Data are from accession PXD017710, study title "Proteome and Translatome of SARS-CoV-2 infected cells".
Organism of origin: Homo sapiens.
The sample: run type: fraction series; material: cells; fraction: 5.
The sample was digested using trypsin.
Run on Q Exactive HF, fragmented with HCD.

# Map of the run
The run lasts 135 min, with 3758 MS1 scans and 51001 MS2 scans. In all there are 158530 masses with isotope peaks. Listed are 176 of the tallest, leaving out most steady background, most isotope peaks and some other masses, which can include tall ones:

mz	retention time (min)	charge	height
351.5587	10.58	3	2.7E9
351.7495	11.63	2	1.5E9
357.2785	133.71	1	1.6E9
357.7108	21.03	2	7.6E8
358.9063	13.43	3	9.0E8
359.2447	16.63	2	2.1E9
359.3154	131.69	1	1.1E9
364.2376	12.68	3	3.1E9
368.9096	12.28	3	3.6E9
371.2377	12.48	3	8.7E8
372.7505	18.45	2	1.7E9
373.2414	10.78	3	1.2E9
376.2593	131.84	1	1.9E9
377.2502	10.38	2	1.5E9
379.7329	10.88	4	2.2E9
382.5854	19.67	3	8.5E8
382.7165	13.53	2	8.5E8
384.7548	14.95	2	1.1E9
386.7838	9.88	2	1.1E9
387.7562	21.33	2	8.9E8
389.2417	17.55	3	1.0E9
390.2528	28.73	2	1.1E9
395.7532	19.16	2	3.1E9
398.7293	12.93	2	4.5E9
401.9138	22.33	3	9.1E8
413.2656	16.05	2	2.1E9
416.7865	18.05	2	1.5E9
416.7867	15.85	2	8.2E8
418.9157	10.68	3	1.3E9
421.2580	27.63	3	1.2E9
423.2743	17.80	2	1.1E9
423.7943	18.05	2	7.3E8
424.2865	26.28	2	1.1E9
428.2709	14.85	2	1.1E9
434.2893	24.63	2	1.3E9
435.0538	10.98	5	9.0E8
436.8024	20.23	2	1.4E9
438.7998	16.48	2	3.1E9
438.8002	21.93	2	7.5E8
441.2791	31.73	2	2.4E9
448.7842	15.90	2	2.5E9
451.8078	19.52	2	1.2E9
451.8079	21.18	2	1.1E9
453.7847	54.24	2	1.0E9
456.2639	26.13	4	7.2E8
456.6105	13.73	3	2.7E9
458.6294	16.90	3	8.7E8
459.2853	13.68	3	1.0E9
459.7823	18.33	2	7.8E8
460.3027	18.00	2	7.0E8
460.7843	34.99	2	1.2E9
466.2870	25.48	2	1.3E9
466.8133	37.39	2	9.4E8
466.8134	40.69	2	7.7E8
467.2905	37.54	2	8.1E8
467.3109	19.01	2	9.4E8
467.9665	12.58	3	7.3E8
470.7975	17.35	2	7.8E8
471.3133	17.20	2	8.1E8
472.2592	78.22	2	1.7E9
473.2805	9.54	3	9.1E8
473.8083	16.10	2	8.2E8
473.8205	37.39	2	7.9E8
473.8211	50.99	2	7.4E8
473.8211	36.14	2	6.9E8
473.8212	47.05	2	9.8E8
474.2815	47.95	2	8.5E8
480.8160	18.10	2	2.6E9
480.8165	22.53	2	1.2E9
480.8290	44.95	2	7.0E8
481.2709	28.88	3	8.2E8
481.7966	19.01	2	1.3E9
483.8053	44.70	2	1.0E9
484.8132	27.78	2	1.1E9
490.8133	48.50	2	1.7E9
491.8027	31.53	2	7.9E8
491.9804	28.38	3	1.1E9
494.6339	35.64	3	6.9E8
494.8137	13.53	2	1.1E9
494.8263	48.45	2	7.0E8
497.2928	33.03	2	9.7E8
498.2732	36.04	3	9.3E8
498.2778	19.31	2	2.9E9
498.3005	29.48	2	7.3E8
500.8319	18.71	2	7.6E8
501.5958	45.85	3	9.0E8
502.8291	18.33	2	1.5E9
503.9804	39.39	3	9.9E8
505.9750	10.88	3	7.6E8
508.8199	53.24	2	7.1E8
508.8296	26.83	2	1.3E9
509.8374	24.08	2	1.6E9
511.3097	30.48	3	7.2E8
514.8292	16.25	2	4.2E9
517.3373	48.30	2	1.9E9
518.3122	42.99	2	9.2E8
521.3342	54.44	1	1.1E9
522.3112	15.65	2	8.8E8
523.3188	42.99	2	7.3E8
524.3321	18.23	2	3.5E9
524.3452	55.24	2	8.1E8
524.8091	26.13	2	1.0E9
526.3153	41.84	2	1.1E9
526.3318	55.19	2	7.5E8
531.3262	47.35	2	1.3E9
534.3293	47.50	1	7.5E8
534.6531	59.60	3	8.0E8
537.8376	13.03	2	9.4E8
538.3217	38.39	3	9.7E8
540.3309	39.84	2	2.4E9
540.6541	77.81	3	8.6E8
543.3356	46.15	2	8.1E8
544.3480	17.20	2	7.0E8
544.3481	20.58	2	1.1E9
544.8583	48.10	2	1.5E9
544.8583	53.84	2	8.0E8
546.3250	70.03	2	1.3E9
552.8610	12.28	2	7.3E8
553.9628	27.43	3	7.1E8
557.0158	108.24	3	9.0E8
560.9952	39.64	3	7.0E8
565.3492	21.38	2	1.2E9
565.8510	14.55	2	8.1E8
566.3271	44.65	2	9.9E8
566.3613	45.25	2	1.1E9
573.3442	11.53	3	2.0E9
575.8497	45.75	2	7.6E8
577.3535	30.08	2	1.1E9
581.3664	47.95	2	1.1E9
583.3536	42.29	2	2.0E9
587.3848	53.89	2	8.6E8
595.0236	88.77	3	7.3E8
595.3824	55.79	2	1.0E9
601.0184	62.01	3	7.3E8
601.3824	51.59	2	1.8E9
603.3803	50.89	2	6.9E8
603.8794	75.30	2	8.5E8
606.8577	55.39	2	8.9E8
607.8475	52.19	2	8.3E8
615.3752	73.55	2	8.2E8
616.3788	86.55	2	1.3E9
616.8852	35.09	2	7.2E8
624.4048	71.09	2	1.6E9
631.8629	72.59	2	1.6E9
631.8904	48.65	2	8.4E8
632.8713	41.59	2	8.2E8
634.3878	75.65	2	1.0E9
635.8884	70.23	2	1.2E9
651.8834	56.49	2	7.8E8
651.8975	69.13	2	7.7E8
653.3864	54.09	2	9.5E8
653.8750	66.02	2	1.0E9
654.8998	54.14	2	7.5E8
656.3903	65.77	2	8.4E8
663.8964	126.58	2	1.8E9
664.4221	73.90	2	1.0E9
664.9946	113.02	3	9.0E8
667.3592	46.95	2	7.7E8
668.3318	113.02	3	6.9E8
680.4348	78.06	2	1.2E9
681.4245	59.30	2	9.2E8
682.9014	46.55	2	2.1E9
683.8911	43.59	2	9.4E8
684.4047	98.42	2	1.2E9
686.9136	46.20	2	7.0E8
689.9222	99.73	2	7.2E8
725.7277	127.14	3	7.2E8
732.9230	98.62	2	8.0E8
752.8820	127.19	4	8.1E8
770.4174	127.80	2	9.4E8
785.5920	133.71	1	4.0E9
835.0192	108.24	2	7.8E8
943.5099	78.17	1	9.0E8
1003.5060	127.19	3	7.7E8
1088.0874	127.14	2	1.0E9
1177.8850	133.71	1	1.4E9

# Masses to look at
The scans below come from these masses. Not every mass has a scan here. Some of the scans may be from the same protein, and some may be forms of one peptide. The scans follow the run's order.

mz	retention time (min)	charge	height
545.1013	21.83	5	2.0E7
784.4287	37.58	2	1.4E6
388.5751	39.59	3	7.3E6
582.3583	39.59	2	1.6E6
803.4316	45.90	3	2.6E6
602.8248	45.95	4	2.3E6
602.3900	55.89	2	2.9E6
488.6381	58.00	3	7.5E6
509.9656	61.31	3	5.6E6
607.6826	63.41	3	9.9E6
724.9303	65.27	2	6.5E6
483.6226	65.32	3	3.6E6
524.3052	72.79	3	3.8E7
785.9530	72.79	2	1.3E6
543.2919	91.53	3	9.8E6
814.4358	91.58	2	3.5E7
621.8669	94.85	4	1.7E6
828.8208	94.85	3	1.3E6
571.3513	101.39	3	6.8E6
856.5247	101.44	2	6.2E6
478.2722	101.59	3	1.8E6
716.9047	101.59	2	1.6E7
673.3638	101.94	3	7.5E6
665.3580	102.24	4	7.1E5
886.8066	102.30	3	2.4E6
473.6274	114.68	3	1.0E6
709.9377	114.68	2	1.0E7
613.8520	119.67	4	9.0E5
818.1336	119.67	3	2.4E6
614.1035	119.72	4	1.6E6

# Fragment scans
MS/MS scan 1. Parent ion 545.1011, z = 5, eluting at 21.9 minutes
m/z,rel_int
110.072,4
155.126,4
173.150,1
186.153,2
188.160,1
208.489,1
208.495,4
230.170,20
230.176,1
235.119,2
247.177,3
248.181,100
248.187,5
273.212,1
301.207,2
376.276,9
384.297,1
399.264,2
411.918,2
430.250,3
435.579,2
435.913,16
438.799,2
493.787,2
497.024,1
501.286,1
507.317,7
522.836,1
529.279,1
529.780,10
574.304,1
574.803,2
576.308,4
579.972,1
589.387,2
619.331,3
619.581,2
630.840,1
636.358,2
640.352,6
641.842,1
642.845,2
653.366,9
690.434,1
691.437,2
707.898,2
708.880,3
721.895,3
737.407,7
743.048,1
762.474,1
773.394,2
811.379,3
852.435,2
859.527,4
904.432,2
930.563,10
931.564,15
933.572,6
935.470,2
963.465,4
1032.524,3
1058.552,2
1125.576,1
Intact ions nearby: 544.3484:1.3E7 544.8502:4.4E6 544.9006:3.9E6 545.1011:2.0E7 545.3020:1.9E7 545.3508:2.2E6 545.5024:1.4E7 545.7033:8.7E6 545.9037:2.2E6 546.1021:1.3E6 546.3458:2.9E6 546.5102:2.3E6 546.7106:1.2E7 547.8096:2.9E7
Candidate sequences: no peptide assigned

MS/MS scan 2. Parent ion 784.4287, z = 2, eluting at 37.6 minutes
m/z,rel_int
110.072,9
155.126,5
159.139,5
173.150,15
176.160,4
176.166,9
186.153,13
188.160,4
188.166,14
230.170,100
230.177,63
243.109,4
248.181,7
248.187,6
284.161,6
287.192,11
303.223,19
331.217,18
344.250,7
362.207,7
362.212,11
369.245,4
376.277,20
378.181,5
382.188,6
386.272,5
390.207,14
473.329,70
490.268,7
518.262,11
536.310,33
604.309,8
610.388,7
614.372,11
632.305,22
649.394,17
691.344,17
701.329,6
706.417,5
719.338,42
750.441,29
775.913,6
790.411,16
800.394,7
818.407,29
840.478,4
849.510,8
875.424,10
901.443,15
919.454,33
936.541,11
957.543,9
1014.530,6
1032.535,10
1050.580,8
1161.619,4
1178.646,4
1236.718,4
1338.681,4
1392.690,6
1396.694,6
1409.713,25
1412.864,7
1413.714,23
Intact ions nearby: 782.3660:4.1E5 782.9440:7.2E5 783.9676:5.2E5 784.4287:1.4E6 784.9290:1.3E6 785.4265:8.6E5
Candidate sequences: {"(tmt)-C(cam)QNSVTIC(cam)K(tmt)": "probable"}
From: Thrombospondin-1 (THBS1, P07996)
Fragment matches: tag ion at 230.170, b4 at 719.338, y2 at 536.310, b6 at 919.454, b5 at 818.407, y4 at 750.441, b3 at 632.305, y1 at 376.277, y3 at 649.394, a4 at 691.344, a5 at 790.411, b6-H2O at 901.443, b1 at 390.207, b2 at 518.262, y6 at 936.541, b7 at 1032.535, y7 at 1050.580, a3 at 604.309, y5 at 849.510, a2 at 490.268, a1 at 362.207, b5-H2O at 800.394, b7-H2O at 1014.530, precursor-NH3 2+ at 775.913, b4-H2O at 701.329, y8-NH3 at 1161.619, y8 at 1178.646

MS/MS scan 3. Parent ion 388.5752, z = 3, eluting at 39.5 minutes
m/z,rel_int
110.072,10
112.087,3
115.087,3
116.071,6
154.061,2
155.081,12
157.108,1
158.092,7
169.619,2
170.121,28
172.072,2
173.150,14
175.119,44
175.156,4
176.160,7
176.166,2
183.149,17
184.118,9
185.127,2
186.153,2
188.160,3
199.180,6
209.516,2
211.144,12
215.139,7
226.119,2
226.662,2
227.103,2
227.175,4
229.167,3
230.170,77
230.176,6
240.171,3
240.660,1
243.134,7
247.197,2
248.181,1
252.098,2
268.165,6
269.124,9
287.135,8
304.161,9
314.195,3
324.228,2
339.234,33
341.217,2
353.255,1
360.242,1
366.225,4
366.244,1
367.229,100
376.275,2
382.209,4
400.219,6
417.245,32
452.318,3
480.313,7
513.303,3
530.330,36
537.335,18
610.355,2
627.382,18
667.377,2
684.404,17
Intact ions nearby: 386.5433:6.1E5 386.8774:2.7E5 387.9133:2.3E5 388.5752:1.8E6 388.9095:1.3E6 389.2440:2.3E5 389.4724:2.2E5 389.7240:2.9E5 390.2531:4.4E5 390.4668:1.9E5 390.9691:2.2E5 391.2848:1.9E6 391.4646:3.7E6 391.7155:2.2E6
Candidate sequences: {"(tmt)-HIGPLLER": "confident"}
From: Dynein axonemal assembly factor 5 (DNAAF5, Q86Y56)
Fragment matches: b1 at 367.229, tag ion at 230.170, y1 at 175.119, y4 at 530.330, a1 at 339.234, y3 at 417.245, b3 at 537.335, y5 at 627.382, internal-PL-CO at 183.149, y6 at 684.404, internal-PL at 211.144, internal-GP at 155.081, H immonium at 110.072, b1 2+ at 184.118, y2 at 304.161, y2-NH3 at 287.135, b2 at 480.313, internal-LE-CO at 215.139, internal-LE at 243.134, y1-NH3 at 158.092, y3-NH3 at 400.219, internal-IGP at 268.165, internal-LL-CO at 199.180, internal-LL at 227.175, y5 2+ at 314.195, R-NH3 immonium at 112.087, a2 at 452.318, y4-NH3 at 513.303, internal-PLL at 324.228, y5-NH3 at 610.355, y6-NH3 at 667.377, y1-H2O at 157.108, b2 2+ at 240.660

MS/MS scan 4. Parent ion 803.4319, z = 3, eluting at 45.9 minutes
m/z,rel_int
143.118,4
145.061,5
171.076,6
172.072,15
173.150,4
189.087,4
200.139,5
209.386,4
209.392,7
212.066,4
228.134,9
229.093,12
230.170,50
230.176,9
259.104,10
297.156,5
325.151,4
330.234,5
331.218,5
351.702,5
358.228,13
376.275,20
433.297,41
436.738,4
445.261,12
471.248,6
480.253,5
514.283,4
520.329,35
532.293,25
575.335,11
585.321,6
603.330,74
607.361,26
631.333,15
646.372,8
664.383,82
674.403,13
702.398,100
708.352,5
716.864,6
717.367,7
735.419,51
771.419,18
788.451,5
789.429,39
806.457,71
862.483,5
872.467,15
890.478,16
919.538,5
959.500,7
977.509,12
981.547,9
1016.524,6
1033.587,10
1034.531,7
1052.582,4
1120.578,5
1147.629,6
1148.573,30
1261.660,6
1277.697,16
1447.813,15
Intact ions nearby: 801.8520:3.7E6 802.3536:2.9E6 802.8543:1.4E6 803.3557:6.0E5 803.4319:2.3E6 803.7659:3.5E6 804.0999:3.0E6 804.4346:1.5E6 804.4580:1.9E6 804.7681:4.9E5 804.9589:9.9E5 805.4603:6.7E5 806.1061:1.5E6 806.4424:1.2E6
Candidate sequences: {"(tmt)-QSSAVSTSGNLNGGIAAGSSGK(tmt)": "confident"}
From: Set1/Ash2 histone methyltransferase complex subunit ASH2 (ASH2L, Q9UBL3)
Fragment matches: b5 at 702.398, y5 at 664.383, b4 at 603.330, y7 at 806.457, y6 at 735.419, tag ion at 230.170, y2 at 433.297, b6 at 789.429, y3 at 520.329, b10 at 1148.573, y4 at 607.361, b3 at 532.293, y1 at 376.275, b6-H2O at 771.419, b7 at 890.478, internal-GN at 172.072, b7-H2O at 872.467, b1 at 358.228, a5 at 674.403, b2 at 445.261, b8 at 977.509, internal-NGG at 229.093, a4 at 575.335, y10 at 1033.587, internal-SGN at 259.104, internal-NL at 228.134, y5-H2O at 646.372, b9 at 1034.531, b8-H2O at 959.500, b4-H2O at 585.321, b11 at 1261.660, y11 at 1147.629, internal-ST-H2O at 171.076, b9-H2O at 1016.524, a10 at 1120.578, y8 at 919.538, internal-SG at 145.061, internal-NL-CO at 200.139, a7 at 862.483, y7-H2O at 788.451, a1 at 330.234, b3-H2O at 514.283, internal-ST at 189.087

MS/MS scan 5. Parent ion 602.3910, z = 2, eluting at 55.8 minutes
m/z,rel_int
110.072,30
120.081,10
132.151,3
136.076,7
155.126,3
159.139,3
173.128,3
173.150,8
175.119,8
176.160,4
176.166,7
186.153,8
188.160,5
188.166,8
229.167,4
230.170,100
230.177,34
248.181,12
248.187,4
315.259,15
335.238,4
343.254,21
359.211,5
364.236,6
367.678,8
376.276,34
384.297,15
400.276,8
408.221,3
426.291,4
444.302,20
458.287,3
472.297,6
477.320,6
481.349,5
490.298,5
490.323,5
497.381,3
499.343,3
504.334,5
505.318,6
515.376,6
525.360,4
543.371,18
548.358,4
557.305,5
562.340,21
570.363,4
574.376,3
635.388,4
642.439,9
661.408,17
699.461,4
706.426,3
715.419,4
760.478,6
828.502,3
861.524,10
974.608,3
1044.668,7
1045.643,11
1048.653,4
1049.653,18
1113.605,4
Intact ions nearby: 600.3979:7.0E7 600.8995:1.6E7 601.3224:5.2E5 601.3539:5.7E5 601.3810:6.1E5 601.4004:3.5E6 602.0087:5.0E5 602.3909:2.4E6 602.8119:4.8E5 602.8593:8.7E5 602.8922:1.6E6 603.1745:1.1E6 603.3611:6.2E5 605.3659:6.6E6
Candidate sequences: {"(tmt)-LTVVGEK(tmt)": "confident"}
From: Set1/Ash2 histone methyltransferase complex subunit ASH2 (ASH2L, Q9UBL3)
Fragment matches: tag ion at 230.170, y1 at 376.276, y3 at 562.340, b1 at 343.254, b2 at 444.302, b3 at 543.371, y4 at 661.408, a1 at 315.259, y6 at 861.524, b4 at 642.439, a3 at 515.376, y2 at 505.318, y5 at 760.478, b5 at 699.461, b2-H2O at 426.291, b3-H2O at 525.360, b6 at 828.502

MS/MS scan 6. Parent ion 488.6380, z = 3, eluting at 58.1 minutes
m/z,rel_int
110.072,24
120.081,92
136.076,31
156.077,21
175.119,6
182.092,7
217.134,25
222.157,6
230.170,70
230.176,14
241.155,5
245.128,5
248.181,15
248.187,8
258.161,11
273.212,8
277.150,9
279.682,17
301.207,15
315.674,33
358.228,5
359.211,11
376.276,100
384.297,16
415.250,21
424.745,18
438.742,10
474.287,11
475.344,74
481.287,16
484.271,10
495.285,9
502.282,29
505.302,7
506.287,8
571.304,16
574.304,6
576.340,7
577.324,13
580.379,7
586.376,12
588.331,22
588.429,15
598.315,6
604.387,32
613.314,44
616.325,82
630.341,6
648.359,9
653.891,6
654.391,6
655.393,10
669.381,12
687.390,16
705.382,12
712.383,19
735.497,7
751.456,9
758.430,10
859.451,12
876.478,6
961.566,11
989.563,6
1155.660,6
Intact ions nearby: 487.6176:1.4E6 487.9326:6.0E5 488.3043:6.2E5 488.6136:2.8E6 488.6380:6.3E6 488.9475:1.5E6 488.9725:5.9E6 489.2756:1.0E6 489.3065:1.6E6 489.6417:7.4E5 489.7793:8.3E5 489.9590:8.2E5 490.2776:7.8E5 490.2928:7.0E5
Candidate sequences: {"(tmt)-ERDVFLVK(tmt)": "confident"}
From: Set1/Ash2 histone methyltransferase complex subunit ASH2 (ASH2L, Q9UBL3)
Fragment matches: y1 at 376.276, F immonium at 120.081, y2 at 475.344, tag ion at 230.170, b3-NH3 at 613.314, b3 2+ at 315.674, b4-NH3 at 712.383, y3 at 588.429, b5-NH3 at 859.451, b1 at 359.211, b2 2+ at 258.161, a6 at 961.566, b5 2+ at 438.742, b6 2+ at 495.285, y4 at 735.497, b5 at 876.478, b3 at 630.341, b6 at 989.563

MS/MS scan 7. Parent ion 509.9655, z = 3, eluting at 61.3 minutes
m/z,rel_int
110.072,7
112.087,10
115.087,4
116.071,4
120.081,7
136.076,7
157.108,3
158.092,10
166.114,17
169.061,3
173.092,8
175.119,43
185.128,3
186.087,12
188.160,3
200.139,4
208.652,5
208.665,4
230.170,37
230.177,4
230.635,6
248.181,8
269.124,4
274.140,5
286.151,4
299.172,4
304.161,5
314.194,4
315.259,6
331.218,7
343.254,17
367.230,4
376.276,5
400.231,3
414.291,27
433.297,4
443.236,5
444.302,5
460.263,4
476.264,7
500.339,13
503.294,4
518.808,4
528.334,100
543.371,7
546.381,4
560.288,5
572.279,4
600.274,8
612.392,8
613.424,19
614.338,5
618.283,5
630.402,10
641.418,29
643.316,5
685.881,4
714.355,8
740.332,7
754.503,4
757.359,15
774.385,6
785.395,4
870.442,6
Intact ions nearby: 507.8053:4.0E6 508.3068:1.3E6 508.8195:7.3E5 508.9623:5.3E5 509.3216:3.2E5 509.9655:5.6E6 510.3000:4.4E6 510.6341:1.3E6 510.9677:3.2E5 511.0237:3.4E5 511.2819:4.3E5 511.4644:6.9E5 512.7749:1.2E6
Candidate sequences: {"(tmt)-LANLINAEERR": "confident"}
From: DNA mismatch repair protein Msh6 (MSH6, P52701)
Fragment matches: b3 at 528.334, y1 at 175.119, tag ion at 230.170, b4 at 641.418, b2 at 414.291, a4 at 613.424, y2 2+ at 166.114, b1 at 343.254, y6-NH3 at 757.359, a3 at 500.339, internal-AN at 186.087, y1-NH3 at 158.092, R-NH3 immonium at 112.087, y2 at 331.218, a1 at 315.259, y6 at 774.385, y3 2+ at 230.635, y7-NH3 at 870.442, y3-NH3 at 443.236, y5-NH3 at 643.316, b5 at 754.503, y2-NH3 at 314.194, y3 at 460.263, internal-ANL at 299.172, y4-NH3 at 572.279, y4-H2O 2+ at 286.151, y1-H2O at 157.108

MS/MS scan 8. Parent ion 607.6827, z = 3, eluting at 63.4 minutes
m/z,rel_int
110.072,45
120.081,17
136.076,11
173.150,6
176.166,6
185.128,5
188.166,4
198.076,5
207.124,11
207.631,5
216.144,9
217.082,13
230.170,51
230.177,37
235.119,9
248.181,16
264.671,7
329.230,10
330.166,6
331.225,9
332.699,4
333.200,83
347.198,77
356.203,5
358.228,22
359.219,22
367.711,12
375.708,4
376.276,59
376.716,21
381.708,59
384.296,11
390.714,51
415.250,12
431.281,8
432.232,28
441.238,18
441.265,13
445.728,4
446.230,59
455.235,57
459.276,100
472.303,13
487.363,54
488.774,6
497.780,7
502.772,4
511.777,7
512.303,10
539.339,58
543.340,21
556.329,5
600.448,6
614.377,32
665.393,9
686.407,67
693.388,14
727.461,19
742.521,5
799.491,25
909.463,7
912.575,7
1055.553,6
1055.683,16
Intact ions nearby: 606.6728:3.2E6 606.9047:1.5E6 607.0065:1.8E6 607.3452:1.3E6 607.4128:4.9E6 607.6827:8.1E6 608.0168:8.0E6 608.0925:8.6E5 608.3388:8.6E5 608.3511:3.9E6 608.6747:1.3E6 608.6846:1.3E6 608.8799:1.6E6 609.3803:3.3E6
Candidate sequences: {"(tmt)-QTPHSEIIFYK(tmt)": "confident"}
From: Set1/Ash2 histone methyltransferase complex subunit ASH2 (ASH2L, Q9UBL3)
Fragment matches: b2 at 459.276, b4 2+ at 347.198, y3 at 686.407, b5-H2O 2+ at 381.708, y1 at 376.276, b6-H2O 2+ at 446.230, y2 at 539.339, b6 2+ at 455.235, tag ion at 230.170, b5 2+ at 390.714, H immonium at 110.072, y4 at 799.491, b1 at 358.228, F immonium at 120.081, b4 at 693.388, b2-H2O at 441.265, internal-SE at 217.082, Y immonium at 136.076, internal-PH-CO at 207.124, y6-H2O 2+ at 512.303, internal-PH at 235.119, a4 at 665.393, a2 at 431.281, b7 2+ at 511.777, y5 at 912.575, b6 at 909.463, internal-SEI at 330.166, b3 at 556.329, b7-H2O 2+ at 502.772

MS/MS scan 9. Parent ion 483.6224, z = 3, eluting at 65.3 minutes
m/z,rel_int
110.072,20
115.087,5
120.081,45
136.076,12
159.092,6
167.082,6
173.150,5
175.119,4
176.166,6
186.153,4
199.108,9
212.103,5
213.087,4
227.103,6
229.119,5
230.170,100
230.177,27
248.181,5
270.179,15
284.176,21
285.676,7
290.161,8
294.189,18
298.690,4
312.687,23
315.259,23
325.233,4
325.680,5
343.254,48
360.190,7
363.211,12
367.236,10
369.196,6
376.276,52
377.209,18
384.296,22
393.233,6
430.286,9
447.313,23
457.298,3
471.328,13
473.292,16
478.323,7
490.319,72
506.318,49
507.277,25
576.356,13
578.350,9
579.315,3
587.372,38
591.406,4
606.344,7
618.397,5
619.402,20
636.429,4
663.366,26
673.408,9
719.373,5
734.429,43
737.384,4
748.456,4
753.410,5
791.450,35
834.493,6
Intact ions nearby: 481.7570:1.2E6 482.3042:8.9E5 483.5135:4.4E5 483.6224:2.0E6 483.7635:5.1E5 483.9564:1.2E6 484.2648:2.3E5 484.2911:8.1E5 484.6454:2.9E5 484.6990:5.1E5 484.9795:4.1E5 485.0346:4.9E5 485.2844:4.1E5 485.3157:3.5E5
Candidate sequences: {"(tmt)-IYLDGAPNK(tmt)": "confident"}
From: Ubiquitin carboxyl-terminal hydrolase 47 (USP47, Q96K76)
Fragment matches: tag ion at 230.170, y2 at 490.319, y1 at 376.276, b2 at 506.318, b1 at 343.254, b4 at 734.429, y3 at 587.372, b5 at 791.450, a1 at 315.259, b3 at 619.402, y3 2+ at 294.189, y2-NH3 at 473.292, Y immonium at 136.076, a2 at 478.323, y3-NH3 2+ at 285.676, internal-PN at 212.103, internal-LD at 229.119, a3 at 591.406

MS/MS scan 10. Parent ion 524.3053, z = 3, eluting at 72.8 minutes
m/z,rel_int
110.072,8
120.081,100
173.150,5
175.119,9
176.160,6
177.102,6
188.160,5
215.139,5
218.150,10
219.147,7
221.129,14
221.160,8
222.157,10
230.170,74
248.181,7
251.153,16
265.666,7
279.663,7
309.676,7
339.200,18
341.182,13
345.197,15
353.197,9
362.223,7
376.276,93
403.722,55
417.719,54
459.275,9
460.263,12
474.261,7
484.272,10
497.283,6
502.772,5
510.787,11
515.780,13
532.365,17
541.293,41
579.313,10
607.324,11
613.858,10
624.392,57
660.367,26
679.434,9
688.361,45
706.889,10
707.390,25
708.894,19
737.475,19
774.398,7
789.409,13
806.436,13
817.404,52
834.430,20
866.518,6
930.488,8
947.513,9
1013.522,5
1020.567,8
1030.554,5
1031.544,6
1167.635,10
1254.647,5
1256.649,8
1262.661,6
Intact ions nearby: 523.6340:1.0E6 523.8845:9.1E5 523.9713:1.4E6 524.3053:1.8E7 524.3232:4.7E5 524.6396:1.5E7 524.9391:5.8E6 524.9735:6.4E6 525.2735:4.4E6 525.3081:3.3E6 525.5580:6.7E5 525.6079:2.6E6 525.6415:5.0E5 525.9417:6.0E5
Candidate sequences: {"(tmt)-DRGFELTFK(tmt)": "confident"}
From: Dolichyl-diphosphooligosaccharide--protein glycosyltransferase 48 kDa subunit (DDOST, P39656)
Fragment matches: F immonium at 120.081, y1 at 376.276, tag ion at 230.170, y3 at 624.392, b5 2+ at 417.719, b5-NH3 at 817.404, b4-NH3 at 688.361, b3-NH3 at 541.293, b5 at 834.430, y4 at 737.475, b2 2+ at 251.153, b1 at 345.197, a5 at 806.436, b7-H2O 2+ at 515.780, y8 2+ at 613.858, b2-NH3 at 484.272, b6 at 947.513, b4 2+ at 353.197, b6-NH3 at 930.488, b6 2+ at 474.261, b3 2+ at 279.663, y5 at 866.518, b7-NH3 at 1031.544, b7-H2O at 1030.554, internal-LT at 215.139

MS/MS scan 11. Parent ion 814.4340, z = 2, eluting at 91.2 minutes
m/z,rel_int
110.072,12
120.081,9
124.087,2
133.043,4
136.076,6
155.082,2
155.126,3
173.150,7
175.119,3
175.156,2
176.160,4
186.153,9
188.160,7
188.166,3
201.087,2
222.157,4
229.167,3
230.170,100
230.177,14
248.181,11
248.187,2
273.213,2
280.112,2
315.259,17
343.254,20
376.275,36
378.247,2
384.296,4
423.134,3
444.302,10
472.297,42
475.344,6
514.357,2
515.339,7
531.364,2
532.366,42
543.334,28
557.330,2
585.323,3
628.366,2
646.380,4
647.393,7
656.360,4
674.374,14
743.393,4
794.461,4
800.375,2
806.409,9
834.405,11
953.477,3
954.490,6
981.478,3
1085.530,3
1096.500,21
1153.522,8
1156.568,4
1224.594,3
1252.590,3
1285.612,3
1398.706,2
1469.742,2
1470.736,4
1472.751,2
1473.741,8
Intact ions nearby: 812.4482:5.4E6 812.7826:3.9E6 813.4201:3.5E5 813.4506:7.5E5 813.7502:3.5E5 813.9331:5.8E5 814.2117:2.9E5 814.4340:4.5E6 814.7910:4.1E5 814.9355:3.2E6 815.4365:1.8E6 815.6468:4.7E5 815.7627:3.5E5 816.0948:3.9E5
Candidate sequences: {"(tmt)-LEAMC(cam)FDGVK(tmt)": "confident"}
From: Eukaryotic translation initiation factor 1A, X-chromosomal (EIF1AX, P47813)
Fragment matches: tag ion at 230.170, b2 at 472.297, y3 at 532.366, y1 at 376.275, b3 at 543.334, b7 at 1096.500, b1 at 343.254, a1 at 315.259, b4 at 674.374, b5 at 834.405, a2 at 444.302, F immonium at 120.081, a5 at 806.409, b8 at 1153.522, y4 at 647.393, a3 at 515.339, y6 at 954.490, y2 at 475.344, y8 at 1156.568, y5 at 794.461, a4 at 646.380, b4-H2O at 656.360, C(cam) immonium at 133.043, internal-C(cam)FD at 423.134, y7 at 1085.530, y9 at 1285.612, b9 at 1252.590, a9 at 1224.594, a6 at 953.477, b6 at 981.478, internal-EA at 201.087, y3-H2O at 514.357

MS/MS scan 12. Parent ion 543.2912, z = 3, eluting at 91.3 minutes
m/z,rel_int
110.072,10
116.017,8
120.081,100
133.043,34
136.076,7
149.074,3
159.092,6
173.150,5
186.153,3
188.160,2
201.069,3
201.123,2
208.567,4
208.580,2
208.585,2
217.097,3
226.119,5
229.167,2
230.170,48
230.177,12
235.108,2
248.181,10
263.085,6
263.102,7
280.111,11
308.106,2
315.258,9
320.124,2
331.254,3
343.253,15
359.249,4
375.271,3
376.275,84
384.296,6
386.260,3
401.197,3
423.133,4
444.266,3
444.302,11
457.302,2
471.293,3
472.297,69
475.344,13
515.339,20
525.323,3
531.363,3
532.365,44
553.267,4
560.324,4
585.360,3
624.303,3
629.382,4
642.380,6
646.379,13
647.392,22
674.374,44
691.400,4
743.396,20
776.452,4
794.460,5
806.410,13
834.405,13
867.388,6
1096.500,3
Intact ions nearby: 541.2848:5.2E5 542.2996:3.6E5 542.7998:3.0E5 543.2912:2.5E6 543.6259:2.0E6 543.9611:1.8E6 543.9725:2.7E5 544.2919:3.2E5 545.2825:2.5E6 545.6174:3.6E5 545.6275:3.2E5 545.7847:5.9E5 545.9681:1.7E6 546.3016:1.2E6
Same neutral mass as scan 11, at another charge and at about the same time. Recurring here: that scan's b4, b5, b7, y1, y2, y3, y4 and y5.
Candidate sequences: {"(tmt)-LEAMC(cam)FDGVK(tmt)": "confident"}
From: Eukaryotic translation initiation factor 1A, X-chromosomal (EIF1AX, P47813)
Fragment matches: F immonium at 120.081, y1 at 376.275, b2 at 472.297, tag ion at 230.170, y3 at 532.365, b4 at 674.374, C(cam) immonium at 133.043, y4 at 647.392, a3 at 515.339, b1 at 343.253, a4 at 646.379, a5 at 806.410, y2 at 475.344, b5 at 834.405, internal-C(cam)F-CO at 280.111, a2 at 444.302, a1 at 315.258, internal-FD at 263.102, y5 at 794.460, y4-H2O at 629.382, internal-C(cam)FD at 423.133, y1-NH3 at 359.249, y5-H2O at 776.452, b7 at 1096.500, b3-H2O at 525.323, internal-FDG at 320.124, internal-C(cam)F at 308.106, internal-FD-CO at 235.108

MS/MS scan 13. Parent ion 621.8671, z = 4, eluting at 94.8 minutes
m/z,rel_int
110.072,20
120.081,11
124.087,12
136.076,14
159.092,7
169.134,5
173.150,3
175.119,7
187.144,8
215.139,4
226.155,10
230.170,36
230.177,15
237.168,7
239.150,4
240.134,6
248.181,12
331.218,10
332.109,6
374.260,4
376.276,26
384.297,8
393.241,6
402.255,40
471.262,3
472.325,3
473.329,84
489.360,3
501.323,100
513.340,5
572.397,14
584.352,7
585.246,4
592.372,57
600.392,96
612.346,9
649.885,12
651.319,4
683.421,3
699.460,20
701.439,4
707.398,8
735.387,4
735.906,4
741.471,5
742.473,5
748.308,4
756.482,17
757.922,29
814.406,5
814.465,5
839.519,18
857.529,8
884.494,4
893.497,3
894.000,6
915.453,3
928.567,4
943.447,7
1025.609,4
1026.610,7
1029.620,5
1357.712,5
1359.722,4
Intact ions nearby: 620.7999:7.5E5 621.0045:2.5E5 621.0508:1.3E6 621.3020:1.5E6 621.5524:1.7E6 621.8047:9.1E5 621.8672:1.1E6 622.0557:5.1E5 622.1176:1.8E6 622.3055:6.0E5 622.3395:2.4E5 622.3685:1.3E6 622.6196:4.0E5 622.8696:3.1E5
Candidate sequences: {"(tmt)-TAVVVGTITDDVRVQEVPK(tmt)": "confident"}
From: Large ribosomal subunit protein eL18 (RPL18, Q07020)
Fragment matches: b3 at 501.323, b4 at 600.392, y2 at 473.329, y8 2+ at 592.372, b2 at 402.255, tag ion at 230.170, y11 2+ at 757.922, y1 at 376.276, b5 at 699.460, b7-H2O at 839.519, b6 at 756.482, y3 at 572.397, y9 2+ at 649.885, b1 at 331.218, b7 at 857.529, internal-TI-CO at 187.144, y10 2+ at 707.398, y2 2+ at 237.168, y14 2+ iso1 at 894.000, internal-TDD at 332.109, y12 2+ at 814.465, y14-H2O 2+ at 884.494, a2 at 374.260, y4 at 701.439, y6 at 928.567, internal-TI at 215.139, y14 2+ at 893.497

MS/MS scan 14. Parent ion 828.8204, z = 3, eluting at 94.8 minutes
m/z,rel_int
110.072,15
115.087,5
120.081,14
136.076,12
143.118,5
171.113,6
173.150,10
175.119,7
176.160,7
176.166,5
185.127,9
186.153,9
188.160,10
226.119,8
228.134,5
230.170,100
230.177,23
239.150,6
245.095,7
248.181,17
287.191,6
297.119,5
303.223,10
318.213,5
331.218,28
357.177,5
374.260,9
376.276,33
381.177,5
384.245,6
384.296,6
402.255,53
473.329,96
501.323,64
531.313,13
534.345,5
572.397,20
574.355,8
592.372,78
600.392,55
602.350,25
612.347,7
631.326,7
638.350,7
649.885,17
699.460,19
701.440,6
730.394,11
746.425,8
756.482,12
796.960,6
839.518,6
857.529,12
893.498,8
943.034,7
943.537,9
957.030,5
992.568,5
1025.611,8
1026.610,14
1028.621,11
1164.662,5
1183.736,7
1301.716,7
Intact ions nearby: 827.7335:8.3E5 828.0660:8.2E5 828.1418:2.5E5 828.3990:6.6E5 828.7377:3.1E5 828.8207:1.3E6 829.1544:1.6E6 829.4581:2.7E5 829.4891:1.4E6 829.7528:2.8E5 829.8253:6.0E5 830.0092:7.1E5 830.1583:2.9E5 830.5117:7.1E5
The same neutral mass as scan 13, at another charge and at about the same time. Recurring here: that scan's b7, y1, y2, y3, y4, y8 2+, y9 2+ and y14 2+.
Candidate sequences: {"(tmt)-TAVVVGTITDDVRVQEVPK(tmt)": "confident"}
From: Large ribosomal subunit protein eL18 (RPL18, Q07020)
Fragment matches: tag ion at 230.170, y2 at 473.329, y8 2+ at 592.372, b3 at 501.323, b4 at 600.392, b2 at 402.255, y1 at 376.276, b1 at 331.218, y3 at 572.397, b5 at 699.460, y9 2+ at 649.885, b7 at 857.529, b6 at 756.482, a1 at 303.223, y15 2+ iso1 at 943.537, a2 at 374.260, y14 2+ at 893.498, b11 at 1301.716, y15 2+ at 943.034, y8 at 1183.736, b7-H2O at 839.518, y4 at 701.440, internal-AV at 171.113, b2-H2O at 384.245, internal-VQE at 357.177, b16 2+ at 957.030, y16 2+ at 992.568, internal-VQ at 228.134, internal-AV-CO at 143.118

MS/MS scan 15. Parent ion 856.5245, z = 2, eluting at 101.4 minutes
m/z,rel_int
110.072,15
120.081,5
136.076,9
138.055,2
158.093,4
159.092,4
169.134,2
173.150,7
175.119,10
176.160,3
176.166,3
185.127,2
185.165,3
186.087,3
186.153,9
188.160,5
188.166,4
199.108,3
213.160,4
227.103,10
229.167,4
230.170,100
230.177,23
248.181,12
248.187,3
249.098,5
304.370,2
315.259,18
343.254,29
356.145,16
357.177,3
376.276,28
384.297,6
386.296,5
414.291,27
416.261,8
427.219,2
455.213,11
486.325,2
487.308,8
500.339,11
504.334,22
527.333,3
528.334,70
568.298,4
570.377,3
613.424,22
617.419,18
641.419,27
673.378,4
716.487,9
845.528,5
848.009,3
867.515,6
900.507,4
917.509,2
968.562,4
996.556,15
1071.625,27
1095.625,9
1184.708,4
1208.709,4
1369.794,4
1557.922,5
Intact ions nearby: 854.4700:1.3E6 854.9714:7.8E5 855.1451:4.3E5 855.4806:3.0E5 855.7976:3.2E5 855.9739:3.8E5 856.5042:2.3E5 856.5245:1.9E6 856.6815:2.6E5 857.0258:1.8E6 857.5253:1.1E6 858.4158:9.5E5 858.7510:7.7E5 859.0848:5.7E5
Candidate sequences: {"(tmt)-LANLPEEVIQK(tmt)": "confident"}
From: DNA mismatch repair protein Msh6 (MSH6, P52701)
Fragment matches: tag ion at 230.170, b3 at 528.334, b1 at 343.254, y1 at 376.276, b2 at 414.291, b4 at 641.419, y7 at 1071.625, y2 at 504.334, a4 at 613.424, y3 at 617.419, a1 at 315.259, internal-PEE at 356.145, b7 at 996.556, a3 at 500.339, internal-PEEV at 455.213, internal-PE at 227.103, b8 at 1095.625, y4 at 716.487, y2-NH3 at 487.308, b6 at 867.515, a2 at 386.296, y5 at 845.528, internal-PEEVI at 568.298, a7 at 968.562, b9 at 1208.709, internal-AN-CO at 158.093, y10 at 1369.794, y8 at 1184.708, internal-VI at 213.160, internal-PE-CO at 199.108, internal-AN at 186.087, internal-VI-CO at 185.165, precursor-NH3 2+ at 848.009, y2-H2O at 486.325

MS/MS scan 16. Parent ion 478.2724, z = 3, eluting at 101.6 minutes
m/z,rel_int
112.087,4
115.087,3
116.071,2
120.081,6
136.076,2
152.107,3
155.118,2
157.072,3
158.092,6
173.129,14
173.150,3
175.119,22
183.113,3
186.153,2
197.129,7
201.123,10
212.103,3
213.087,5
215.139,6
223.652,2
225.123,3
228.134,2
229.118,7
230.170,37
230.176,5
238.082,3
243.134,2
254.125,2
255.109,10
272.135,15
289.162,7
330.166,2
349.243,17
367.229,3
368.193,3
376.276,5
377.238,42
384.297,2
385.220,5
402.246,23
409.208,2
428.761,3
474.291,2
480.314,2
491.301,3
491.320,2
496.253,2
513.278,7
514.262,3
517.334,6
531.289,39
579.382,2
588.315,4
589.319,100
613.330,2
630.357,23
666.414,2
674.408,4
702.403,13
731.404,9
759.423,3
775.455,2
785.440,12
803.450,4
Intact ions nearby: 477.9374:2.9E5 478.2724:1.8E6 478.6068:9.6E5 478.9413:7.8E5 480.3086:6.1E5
Candidate sequences: {"(tmt)-FPDLTVELNR": "confident"}
From: DNA mismatch repair protein Msh6 (MSH6, P52701)
Fragment matches: b3 at 589.319, b1 at 377.238, y4 at 531.289, tag ion at 230.170, y3 at 402.246, y5 at 630.357, y1 at 175.119, a1 at 349.243, y2-NH3 at 272.135, internal-TV-CO at 173.129, b4 at 702.403, b5-H2O at 785.440, internal-TV at 201.123, y6 at 731.404, y2 at 289.162, internal-DL at 229.118, internal-LT-H2O at 197.129, y4-H2O at 513.278, y1-NH3 at 158.092, internal-LT at 215.139, F immonium at 120.081, y3-NH3 at 385.220, internal-PD at 213.087, b5 at 803.450, R-NH3 immonium at 112.087, a4 at 674.408, internal-EL-H2O at 225.123, internal-TV-H2O at 183.113, y4-NH3 at 514.262, a5 at 775.455, internal-LN at 228.134, internal-DLT at 330.166, b2 at 474.291, y5-NH3 at 613.330, internal-EL at 243.134

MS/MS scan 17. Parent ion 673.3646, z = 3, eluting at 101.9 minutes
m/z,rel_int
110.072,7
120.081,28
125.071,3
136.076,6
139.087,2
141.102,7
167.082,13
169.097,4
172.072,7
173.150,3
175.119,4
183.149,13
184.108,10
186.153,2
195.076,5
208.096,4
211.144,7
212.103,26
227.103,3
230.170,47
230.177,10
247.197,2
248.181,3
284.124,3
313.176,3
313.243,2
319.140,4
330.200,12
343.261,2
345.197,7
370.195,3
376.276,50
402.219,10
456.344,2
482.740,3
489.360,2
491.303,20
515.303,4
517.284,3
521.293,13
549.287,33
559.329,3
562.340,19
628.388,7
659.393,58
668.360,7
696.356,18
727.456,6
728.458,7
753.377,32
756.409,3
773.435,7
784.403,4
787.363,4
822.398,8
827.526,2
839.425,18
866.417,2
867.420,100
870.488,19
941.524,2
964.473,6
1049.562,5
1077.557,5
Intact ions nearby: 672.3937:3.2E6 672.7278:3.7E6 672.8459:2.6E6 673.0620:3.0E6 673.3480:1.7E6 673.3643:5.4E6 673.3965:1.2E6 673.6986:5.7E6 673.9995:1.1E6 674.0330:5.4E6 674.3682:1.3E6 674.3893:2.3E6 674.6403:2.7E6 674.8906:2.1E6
Candidate sequences: {"(tmt)-DGFFGNPLAPNPADK(tmt)": "confident"}
From: Laminin subunit gamma-1 (LAMC1, P11047)
Fragment matches: b6 at 867.420, y4 at 659.393, y1 at 376.276, tag ion at 230.170, b3 at 549.287, b5 at 753.377, F immonium at 120.081, internal-NP at 212.103, y2 at 491.303, y3 at 562.340, y6 at 870.488, a6 at 839.425, b4 at 696.356, a3 at 521.293, internal-PL-CO at 183.149, y4 2+ at 330.200, b2 at 402.219, internal-NP-CO at 184.108, internal-PL at 211.144, internal-AP-CO at 141.102, a4 at 668.360, y5 at 773.435, internal-GN at 172.072, b1 at 345.197, b7 at 964.473, b8 at 1077.557, a8 at 1049.562, internal-FGN at 319.140, internal-AP at 169.097, internal-PAD at 284.124, y5-NH3 at 756.409, y7 at 941.524

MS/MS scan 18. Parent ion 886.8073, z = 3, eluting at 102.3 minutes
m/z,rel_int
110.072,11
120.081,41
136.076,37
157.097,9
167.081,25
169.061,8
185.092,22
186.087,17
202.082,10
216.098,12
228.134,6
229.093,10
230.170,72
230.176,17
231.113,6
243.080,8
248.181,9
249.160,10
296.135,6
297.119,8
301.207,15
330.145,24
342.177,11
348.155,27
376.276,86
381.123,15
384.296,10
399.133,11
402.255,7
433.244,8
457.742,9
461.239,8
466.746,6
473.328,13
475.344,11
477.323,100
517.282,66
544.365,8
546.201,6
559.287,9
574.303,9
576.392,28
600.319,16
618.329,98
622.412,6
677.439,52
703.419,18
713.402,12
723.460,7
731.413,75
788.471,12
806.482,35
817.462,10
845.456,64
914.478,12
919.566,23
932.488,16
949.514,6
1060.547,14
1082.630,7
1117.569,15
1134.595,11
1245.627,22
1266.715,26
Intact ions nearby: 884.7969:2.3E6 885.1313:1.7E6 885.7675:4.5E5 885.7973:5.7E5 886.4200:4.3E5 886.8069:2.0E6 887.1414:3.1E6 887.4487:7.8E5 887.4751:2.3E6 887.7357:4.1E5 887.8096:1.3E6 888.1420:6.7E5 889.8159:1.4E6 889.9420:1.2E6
Candidate sequences: {"(tmt)-ATDTINSQGQFPSYLETVTK(tmt)": "confident"}
From: Dynein axonemal assembly factor 5 (DNAAF5, Q86Y56)
Fragment matches: y2 at 477.323, b4 at 618.329, y1 at 376.276, b5 at 731.413, tag ion at 230.170, b3 at 517.282, b6 at 845.456, y4 at 677.439, F immonium at 120.081, Y immonium at 136.076, y5 at 806.482, y3 at 576.392, internal-PSY at 348.155, y9 at 1266.715, internal-PS-H2O at 167.081, internal-PSY-H2O at 330.145, y6 at 919.566, internal-PS at 185.092, b10 at 1245.627, a5 at 703.419, internal-QG at 186.087, b7 at 932.488, b4-H2O at 600.319, b9 at 1117.569, b1 at 301.207, b8 at 1060.547, b5-H2O at 713.402, b7-H2O at 914.478, y5-H2O at 788.471, internal-SQ at 216.098, internal-NS at 202.082, a6 at 817.462, internal-PS-CO at 157.097, internal-PSYL at 461.239, y7 at 1082.630, b2 at 402.255, internal-IN at 228.134

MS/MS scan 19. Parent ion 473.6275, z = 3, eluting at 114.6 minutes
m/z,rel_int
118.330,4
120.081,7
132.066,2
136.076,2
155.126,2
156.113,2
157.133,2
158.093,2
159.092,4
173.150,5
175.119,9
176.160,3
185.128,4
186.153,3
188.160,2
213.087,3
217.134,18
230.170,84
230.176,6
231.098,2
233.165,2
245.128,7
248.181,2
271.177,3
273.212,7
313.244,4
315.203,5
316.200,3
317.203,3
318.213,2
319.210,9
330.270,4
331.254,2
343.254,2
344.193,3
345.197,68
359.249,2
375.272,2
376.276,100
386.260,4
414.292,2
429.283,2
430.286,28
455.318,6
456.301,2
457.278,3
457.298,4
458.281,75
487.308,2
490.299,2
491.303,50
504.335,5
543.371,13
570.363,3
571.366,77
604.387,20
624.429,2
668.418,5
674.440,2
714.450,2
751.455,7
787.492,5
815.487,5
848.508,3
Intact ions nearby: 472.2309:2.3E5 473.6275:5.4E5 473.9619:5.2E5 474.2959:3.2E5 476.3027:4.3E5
Candidate sequences: {"(tmt)-DIIPFIDK(tmt)": "confident"}
From: Set1/Ash2 histone methyltransferase complex subunit ASH2 (ASH2L, Q9UBL3)
Fragment matches: y1 at 376.276, tag ion at 230.170, b3 at 571.366, b2 at 458.281, b1 at 345.197, y2 at 491.303, a2 at 430.286, y3 at 604.387, internal-PF-CO at 217.134, a3 at 543.371, F immonium at 120.081, internal-PF at 245.128, y4 at 751.455, b4 at 668.418, b5 at 815.487, a5 at 787.492, y5 at 848.508, a1 at 317.203, y1-NH3 at 359.249

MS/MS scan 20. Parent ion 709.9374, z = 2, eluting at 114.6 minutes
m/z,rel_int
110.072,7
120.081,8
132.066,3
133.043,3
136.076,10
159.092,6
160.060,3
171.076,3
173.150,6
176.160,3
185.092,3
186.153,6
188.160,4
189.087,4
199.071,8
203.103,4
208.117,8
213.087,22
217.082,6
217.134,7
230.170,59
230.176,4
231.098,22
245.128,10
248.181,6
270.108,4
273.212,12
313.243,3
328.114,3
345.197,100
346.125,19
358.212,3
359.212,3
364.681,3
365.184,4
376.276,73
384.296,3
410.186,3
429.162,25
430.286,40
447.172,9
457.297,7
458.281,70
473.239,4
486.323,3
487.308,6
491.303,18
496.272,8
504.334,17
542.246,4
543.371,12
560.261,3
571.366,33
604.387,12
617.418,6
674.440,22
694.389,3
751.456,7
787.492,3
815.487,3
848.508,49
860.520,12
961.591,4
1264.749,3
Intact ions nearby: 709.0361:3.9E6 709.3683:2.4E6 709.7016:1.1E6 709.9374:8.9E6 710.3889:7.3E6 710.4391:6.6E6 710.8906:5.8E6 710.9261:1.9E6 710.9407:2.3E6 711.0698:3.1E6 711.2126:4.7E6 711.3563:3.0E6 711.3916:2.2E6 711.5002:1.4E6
Same neutral mass as scan 19, at another charge and at about the same time. Shared peaks include that scan's b2, b3, b5, y1, y2, y3, y4 and y5.
Candidate sequences: {"(tmt)-DIIPFIDK(tmt)": "confident"}
From: Set1/Ash2 histone methyltransferase complex subunit ASH2 (ASH2L, Q9UBL3)
Fragment matches: b1 at 345.197, y1 at 376.276, b2 at 458.281, tag ion at 230.170, y5 at 848.508, a2 at 430.286, b3 at 571.366, y2 at 491.303, a3 at 543.371, y3 at 604.387, internal-PF at 245.128, F immonium at 120.081, y4 at 751.456, internal-PF-CO at 217.134, internal-PFID at 473.239, y6 at 961.591, b5 at 815.487, internal-IPF at 358.212, a5 at 787.492

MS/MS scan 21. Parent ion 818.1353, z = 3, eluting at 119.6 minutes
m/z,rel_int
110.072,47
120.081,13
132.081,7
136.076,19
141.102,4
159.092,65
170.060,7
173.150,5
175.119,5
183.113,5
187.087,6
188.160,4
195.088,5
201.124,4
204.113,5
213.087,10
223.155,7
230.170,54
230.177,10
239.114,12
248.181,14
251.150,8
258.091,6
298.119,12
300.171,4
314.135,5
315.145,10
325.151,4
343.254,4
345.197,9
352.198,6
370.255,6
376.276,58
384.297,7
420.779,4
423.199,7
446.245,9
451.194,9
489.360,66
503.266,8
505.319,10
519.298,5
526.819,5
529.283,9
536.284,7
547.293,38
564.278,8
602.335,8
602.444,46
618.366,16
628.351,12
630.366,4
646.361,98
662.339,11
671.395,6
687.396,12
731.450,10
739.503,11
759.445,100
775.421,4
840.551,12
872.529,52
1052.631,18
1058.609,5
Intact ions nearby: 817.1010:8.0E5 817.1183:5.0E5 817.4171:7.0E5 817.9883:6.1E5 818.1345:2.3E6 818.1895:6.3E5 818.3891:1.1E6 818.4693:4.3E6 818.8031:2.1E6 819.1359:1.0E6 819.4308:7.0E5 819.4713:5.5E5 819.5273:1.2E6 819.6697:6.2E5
Candidate sequences: {"(tmt)-DTTVIIWQVDPDTHLLK(tmt)": "confident"}
From: WD repeat-containing protein 26 (WDR26, Q9H7D7)
Fragment matches: b5 at 759.445, b4 at 646.361, y2 at 489.360, W immonium at 159.092, y1 at 376.276, tag ion at 230.170, b6 at 872.529, H immonium at 110.072, y3 at 602.444, b3 at 547.293, y7 at 1052.631, a4 at 618.366, internal-TH at 239.114, y5 at 840.551, b4-H2O at 628.351, y4 at 739.503, a5 at 731.450, internal-WQ at 315.145, internal-DP at 213.087, b1 at 345.197, b3-H2O at 529.283, internal-PDTH at 451.194, b2 at 446.245, internal-HL at 251.150, internal-PDTHL at 564.278, internal-HL-CO at 223.155, internal-THL at 352.198, y4 2+ at 370.255, y7 2+ at 526.819, b7 at 1058.609, internal-PDT at 314.135, a3 at 519.298, internal-TV-H2O at 183.113, internal-TV at 201.124, internal-IW at 300.171, y5 2+ at 420.779

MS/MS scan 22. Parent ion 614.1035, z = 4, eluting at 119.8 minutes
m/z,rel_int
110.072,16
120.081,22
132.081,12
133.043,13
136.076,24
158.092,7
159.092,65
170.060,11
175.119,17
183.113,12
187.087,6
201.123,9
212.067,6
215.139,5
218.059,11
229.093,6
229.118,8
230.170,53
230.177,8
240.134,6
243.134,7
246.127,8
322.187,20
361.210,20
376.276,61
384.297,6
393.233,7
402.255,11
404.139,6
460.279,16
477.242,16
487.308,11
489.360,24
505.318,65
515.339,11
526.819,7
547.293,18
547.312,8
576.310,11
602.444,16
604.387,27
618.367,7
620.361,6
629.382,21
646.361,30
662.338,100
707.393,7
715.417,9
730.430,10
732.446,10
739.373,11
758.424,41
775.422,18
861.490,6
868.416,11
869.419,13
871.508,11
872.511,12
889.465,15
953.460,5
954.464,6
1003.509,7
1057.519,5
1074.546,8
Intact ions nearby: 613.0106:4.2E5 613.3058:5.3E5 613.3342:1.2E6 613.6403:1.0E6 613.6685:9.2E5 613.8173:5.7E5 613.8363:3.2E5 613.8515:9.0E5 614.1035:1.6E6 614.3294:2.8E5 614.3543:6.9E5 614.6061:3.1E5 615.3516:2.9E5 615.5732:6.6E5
Candidate sequences: {"(tmt)-DTTVIIWQVDPDTHLLK(tmt) at M+1": "likely"}
From: WD repeat-containing protein 26 (WDR26, Q9H7D7), if the peptide is right
Fragment matches: W immonium at 159.092, y1 at 376.276, tag ion at 230.170, b4 at 646.361, y2 at 489.360, b3 at 547.293, y3 at 602.444, H immonium at 110.072, a4 at 618.367, y7 2+ at 526.819

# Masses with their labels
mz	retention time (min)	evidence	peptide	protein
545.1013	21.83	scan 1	unknown	-
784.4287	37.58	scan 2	(tmt)-C(cam)QNSVTIC(cam)K(tmt)	THBS1
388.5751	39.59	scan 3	(tmt)-HIGPLLER	DNAAF5
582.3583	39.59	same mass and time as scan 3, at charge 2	(tmt)-HIGPLLER	DNAAF5
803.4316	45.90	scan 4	(tmt)-QSSAVSTSGNLNGGIAAGSSGK(tmt)	ASH2L
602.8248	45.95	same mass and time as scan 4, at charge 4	(tmt)-QSSAVSTSGNLNGGIAAGSSGK(tmt)	ASH2L
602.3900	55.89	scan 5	(tmt)-LTVVGEK(tmt)	ASH2L
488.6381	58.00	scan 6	(tmt)-ERDVFLVK(tmt)	ASH2L
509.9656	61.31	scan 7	(tmt)-LANLINAEERR	MSH6
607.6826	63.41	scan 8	(tmt)-QTPHSEIIFYK(tmt)	ASH2L
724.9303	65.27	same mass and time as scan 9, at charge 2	(tmt)-IYLDGAPNK(tmt)	USP47
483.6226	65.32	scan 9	(tmt)-IYLDGAPNK(tmt)	USP47
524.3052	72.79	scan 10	(tmt)-DRGFELTFK(tmt)	DDOST
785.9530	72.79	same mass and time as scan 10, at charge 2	(tmt)-DRGFELTFK(tmt)	DDOST
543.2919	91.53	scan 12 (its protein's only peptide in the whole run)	(tmt)-LEAMC(cam)FDGVK(tmt)	EIF1AX (rests on one peptide)
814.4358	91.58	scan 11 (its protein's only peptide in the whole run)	(tmt)-LEAMC(cam)FDGVK(tmt)	EIF1AX (rests on one peptide)
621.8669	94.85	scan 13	(tmt)-TAVVVGTITDDVRVQEVPK(tmt)	RPL18
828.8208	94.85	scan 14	(tmt)-TAVVVGTITDDVRVQEVPK(tmt)	RPL18
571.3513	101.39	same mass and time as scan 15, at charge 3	(tmt)-LANLPEEVIQK(tmt)	MSH6
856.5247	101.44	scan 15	(tmt)-LANLPEEVIQK(tmt)	MSH6
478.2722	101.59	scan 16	(tmt)-FPDLTVELNR	MSH6
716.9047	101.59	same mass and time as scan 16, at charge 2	(tmt)-FPDLTVELNR	MSH6
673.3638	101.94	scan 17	(tmt)-DGFFGNPLAPNPADK(tmt)	LAMC1
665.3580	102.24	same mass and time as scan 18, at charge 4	(tmt)-ATDTINSQGQFPSYLETVTK(tmt)	DNAAF5
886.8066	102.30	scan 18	(tmt)-ATDTINSQGQFPSYLETVTK(tmt)	DNAAF5
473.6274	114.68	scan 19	(tmt)-DIIPFIDK(tmt)	ASH2L
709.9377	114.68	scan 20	(tmt)-DIIPFIDK(tmt)	ASH2L
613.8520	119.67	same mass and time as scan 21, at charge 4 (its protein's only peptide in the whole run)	(tmt)-DTTVIIWQVDPDTHLLK(tmt)	WDR26 (rests on one peptide)
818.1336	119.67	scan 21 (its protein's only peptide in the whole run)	(tmt)-DTTVIIWQVDPDTHLLK(tmt)	WDR26 (rests on one peptide)
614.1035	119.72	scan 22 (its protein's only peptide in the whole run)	(tmt)-DTTVIIWQVDPDTHLLK(tmt) at M+1 (uncertain)	WDR26, if the peptide is right (rests on one peptide)

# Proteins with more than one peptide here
- Scans 3 and 18: 2 peptides of Dynein axonemal assembly factor 5 (DNAAF5, Q86Y56). These scans cover residues 562-569 and 636-655 of its 855 residues.
- Scans 4, 5, 6, 8, 19 and 20: 5 peptides of Set1/Ash2 histone methyltransferase complex subunit ASH2 (ASH2L, Q9UBL3). These scans cover residues 196-203, 230-237, 273-294, 399-405 and 535-545 of its 628 residues.
- Scans 7, 15 and 16: 3 peptides of DNA mismatch repair protein Msh6 (MSH6, P52701). These scans cover residues 902-911, 1015-1025 and 1305-1315 of its 1360 residues.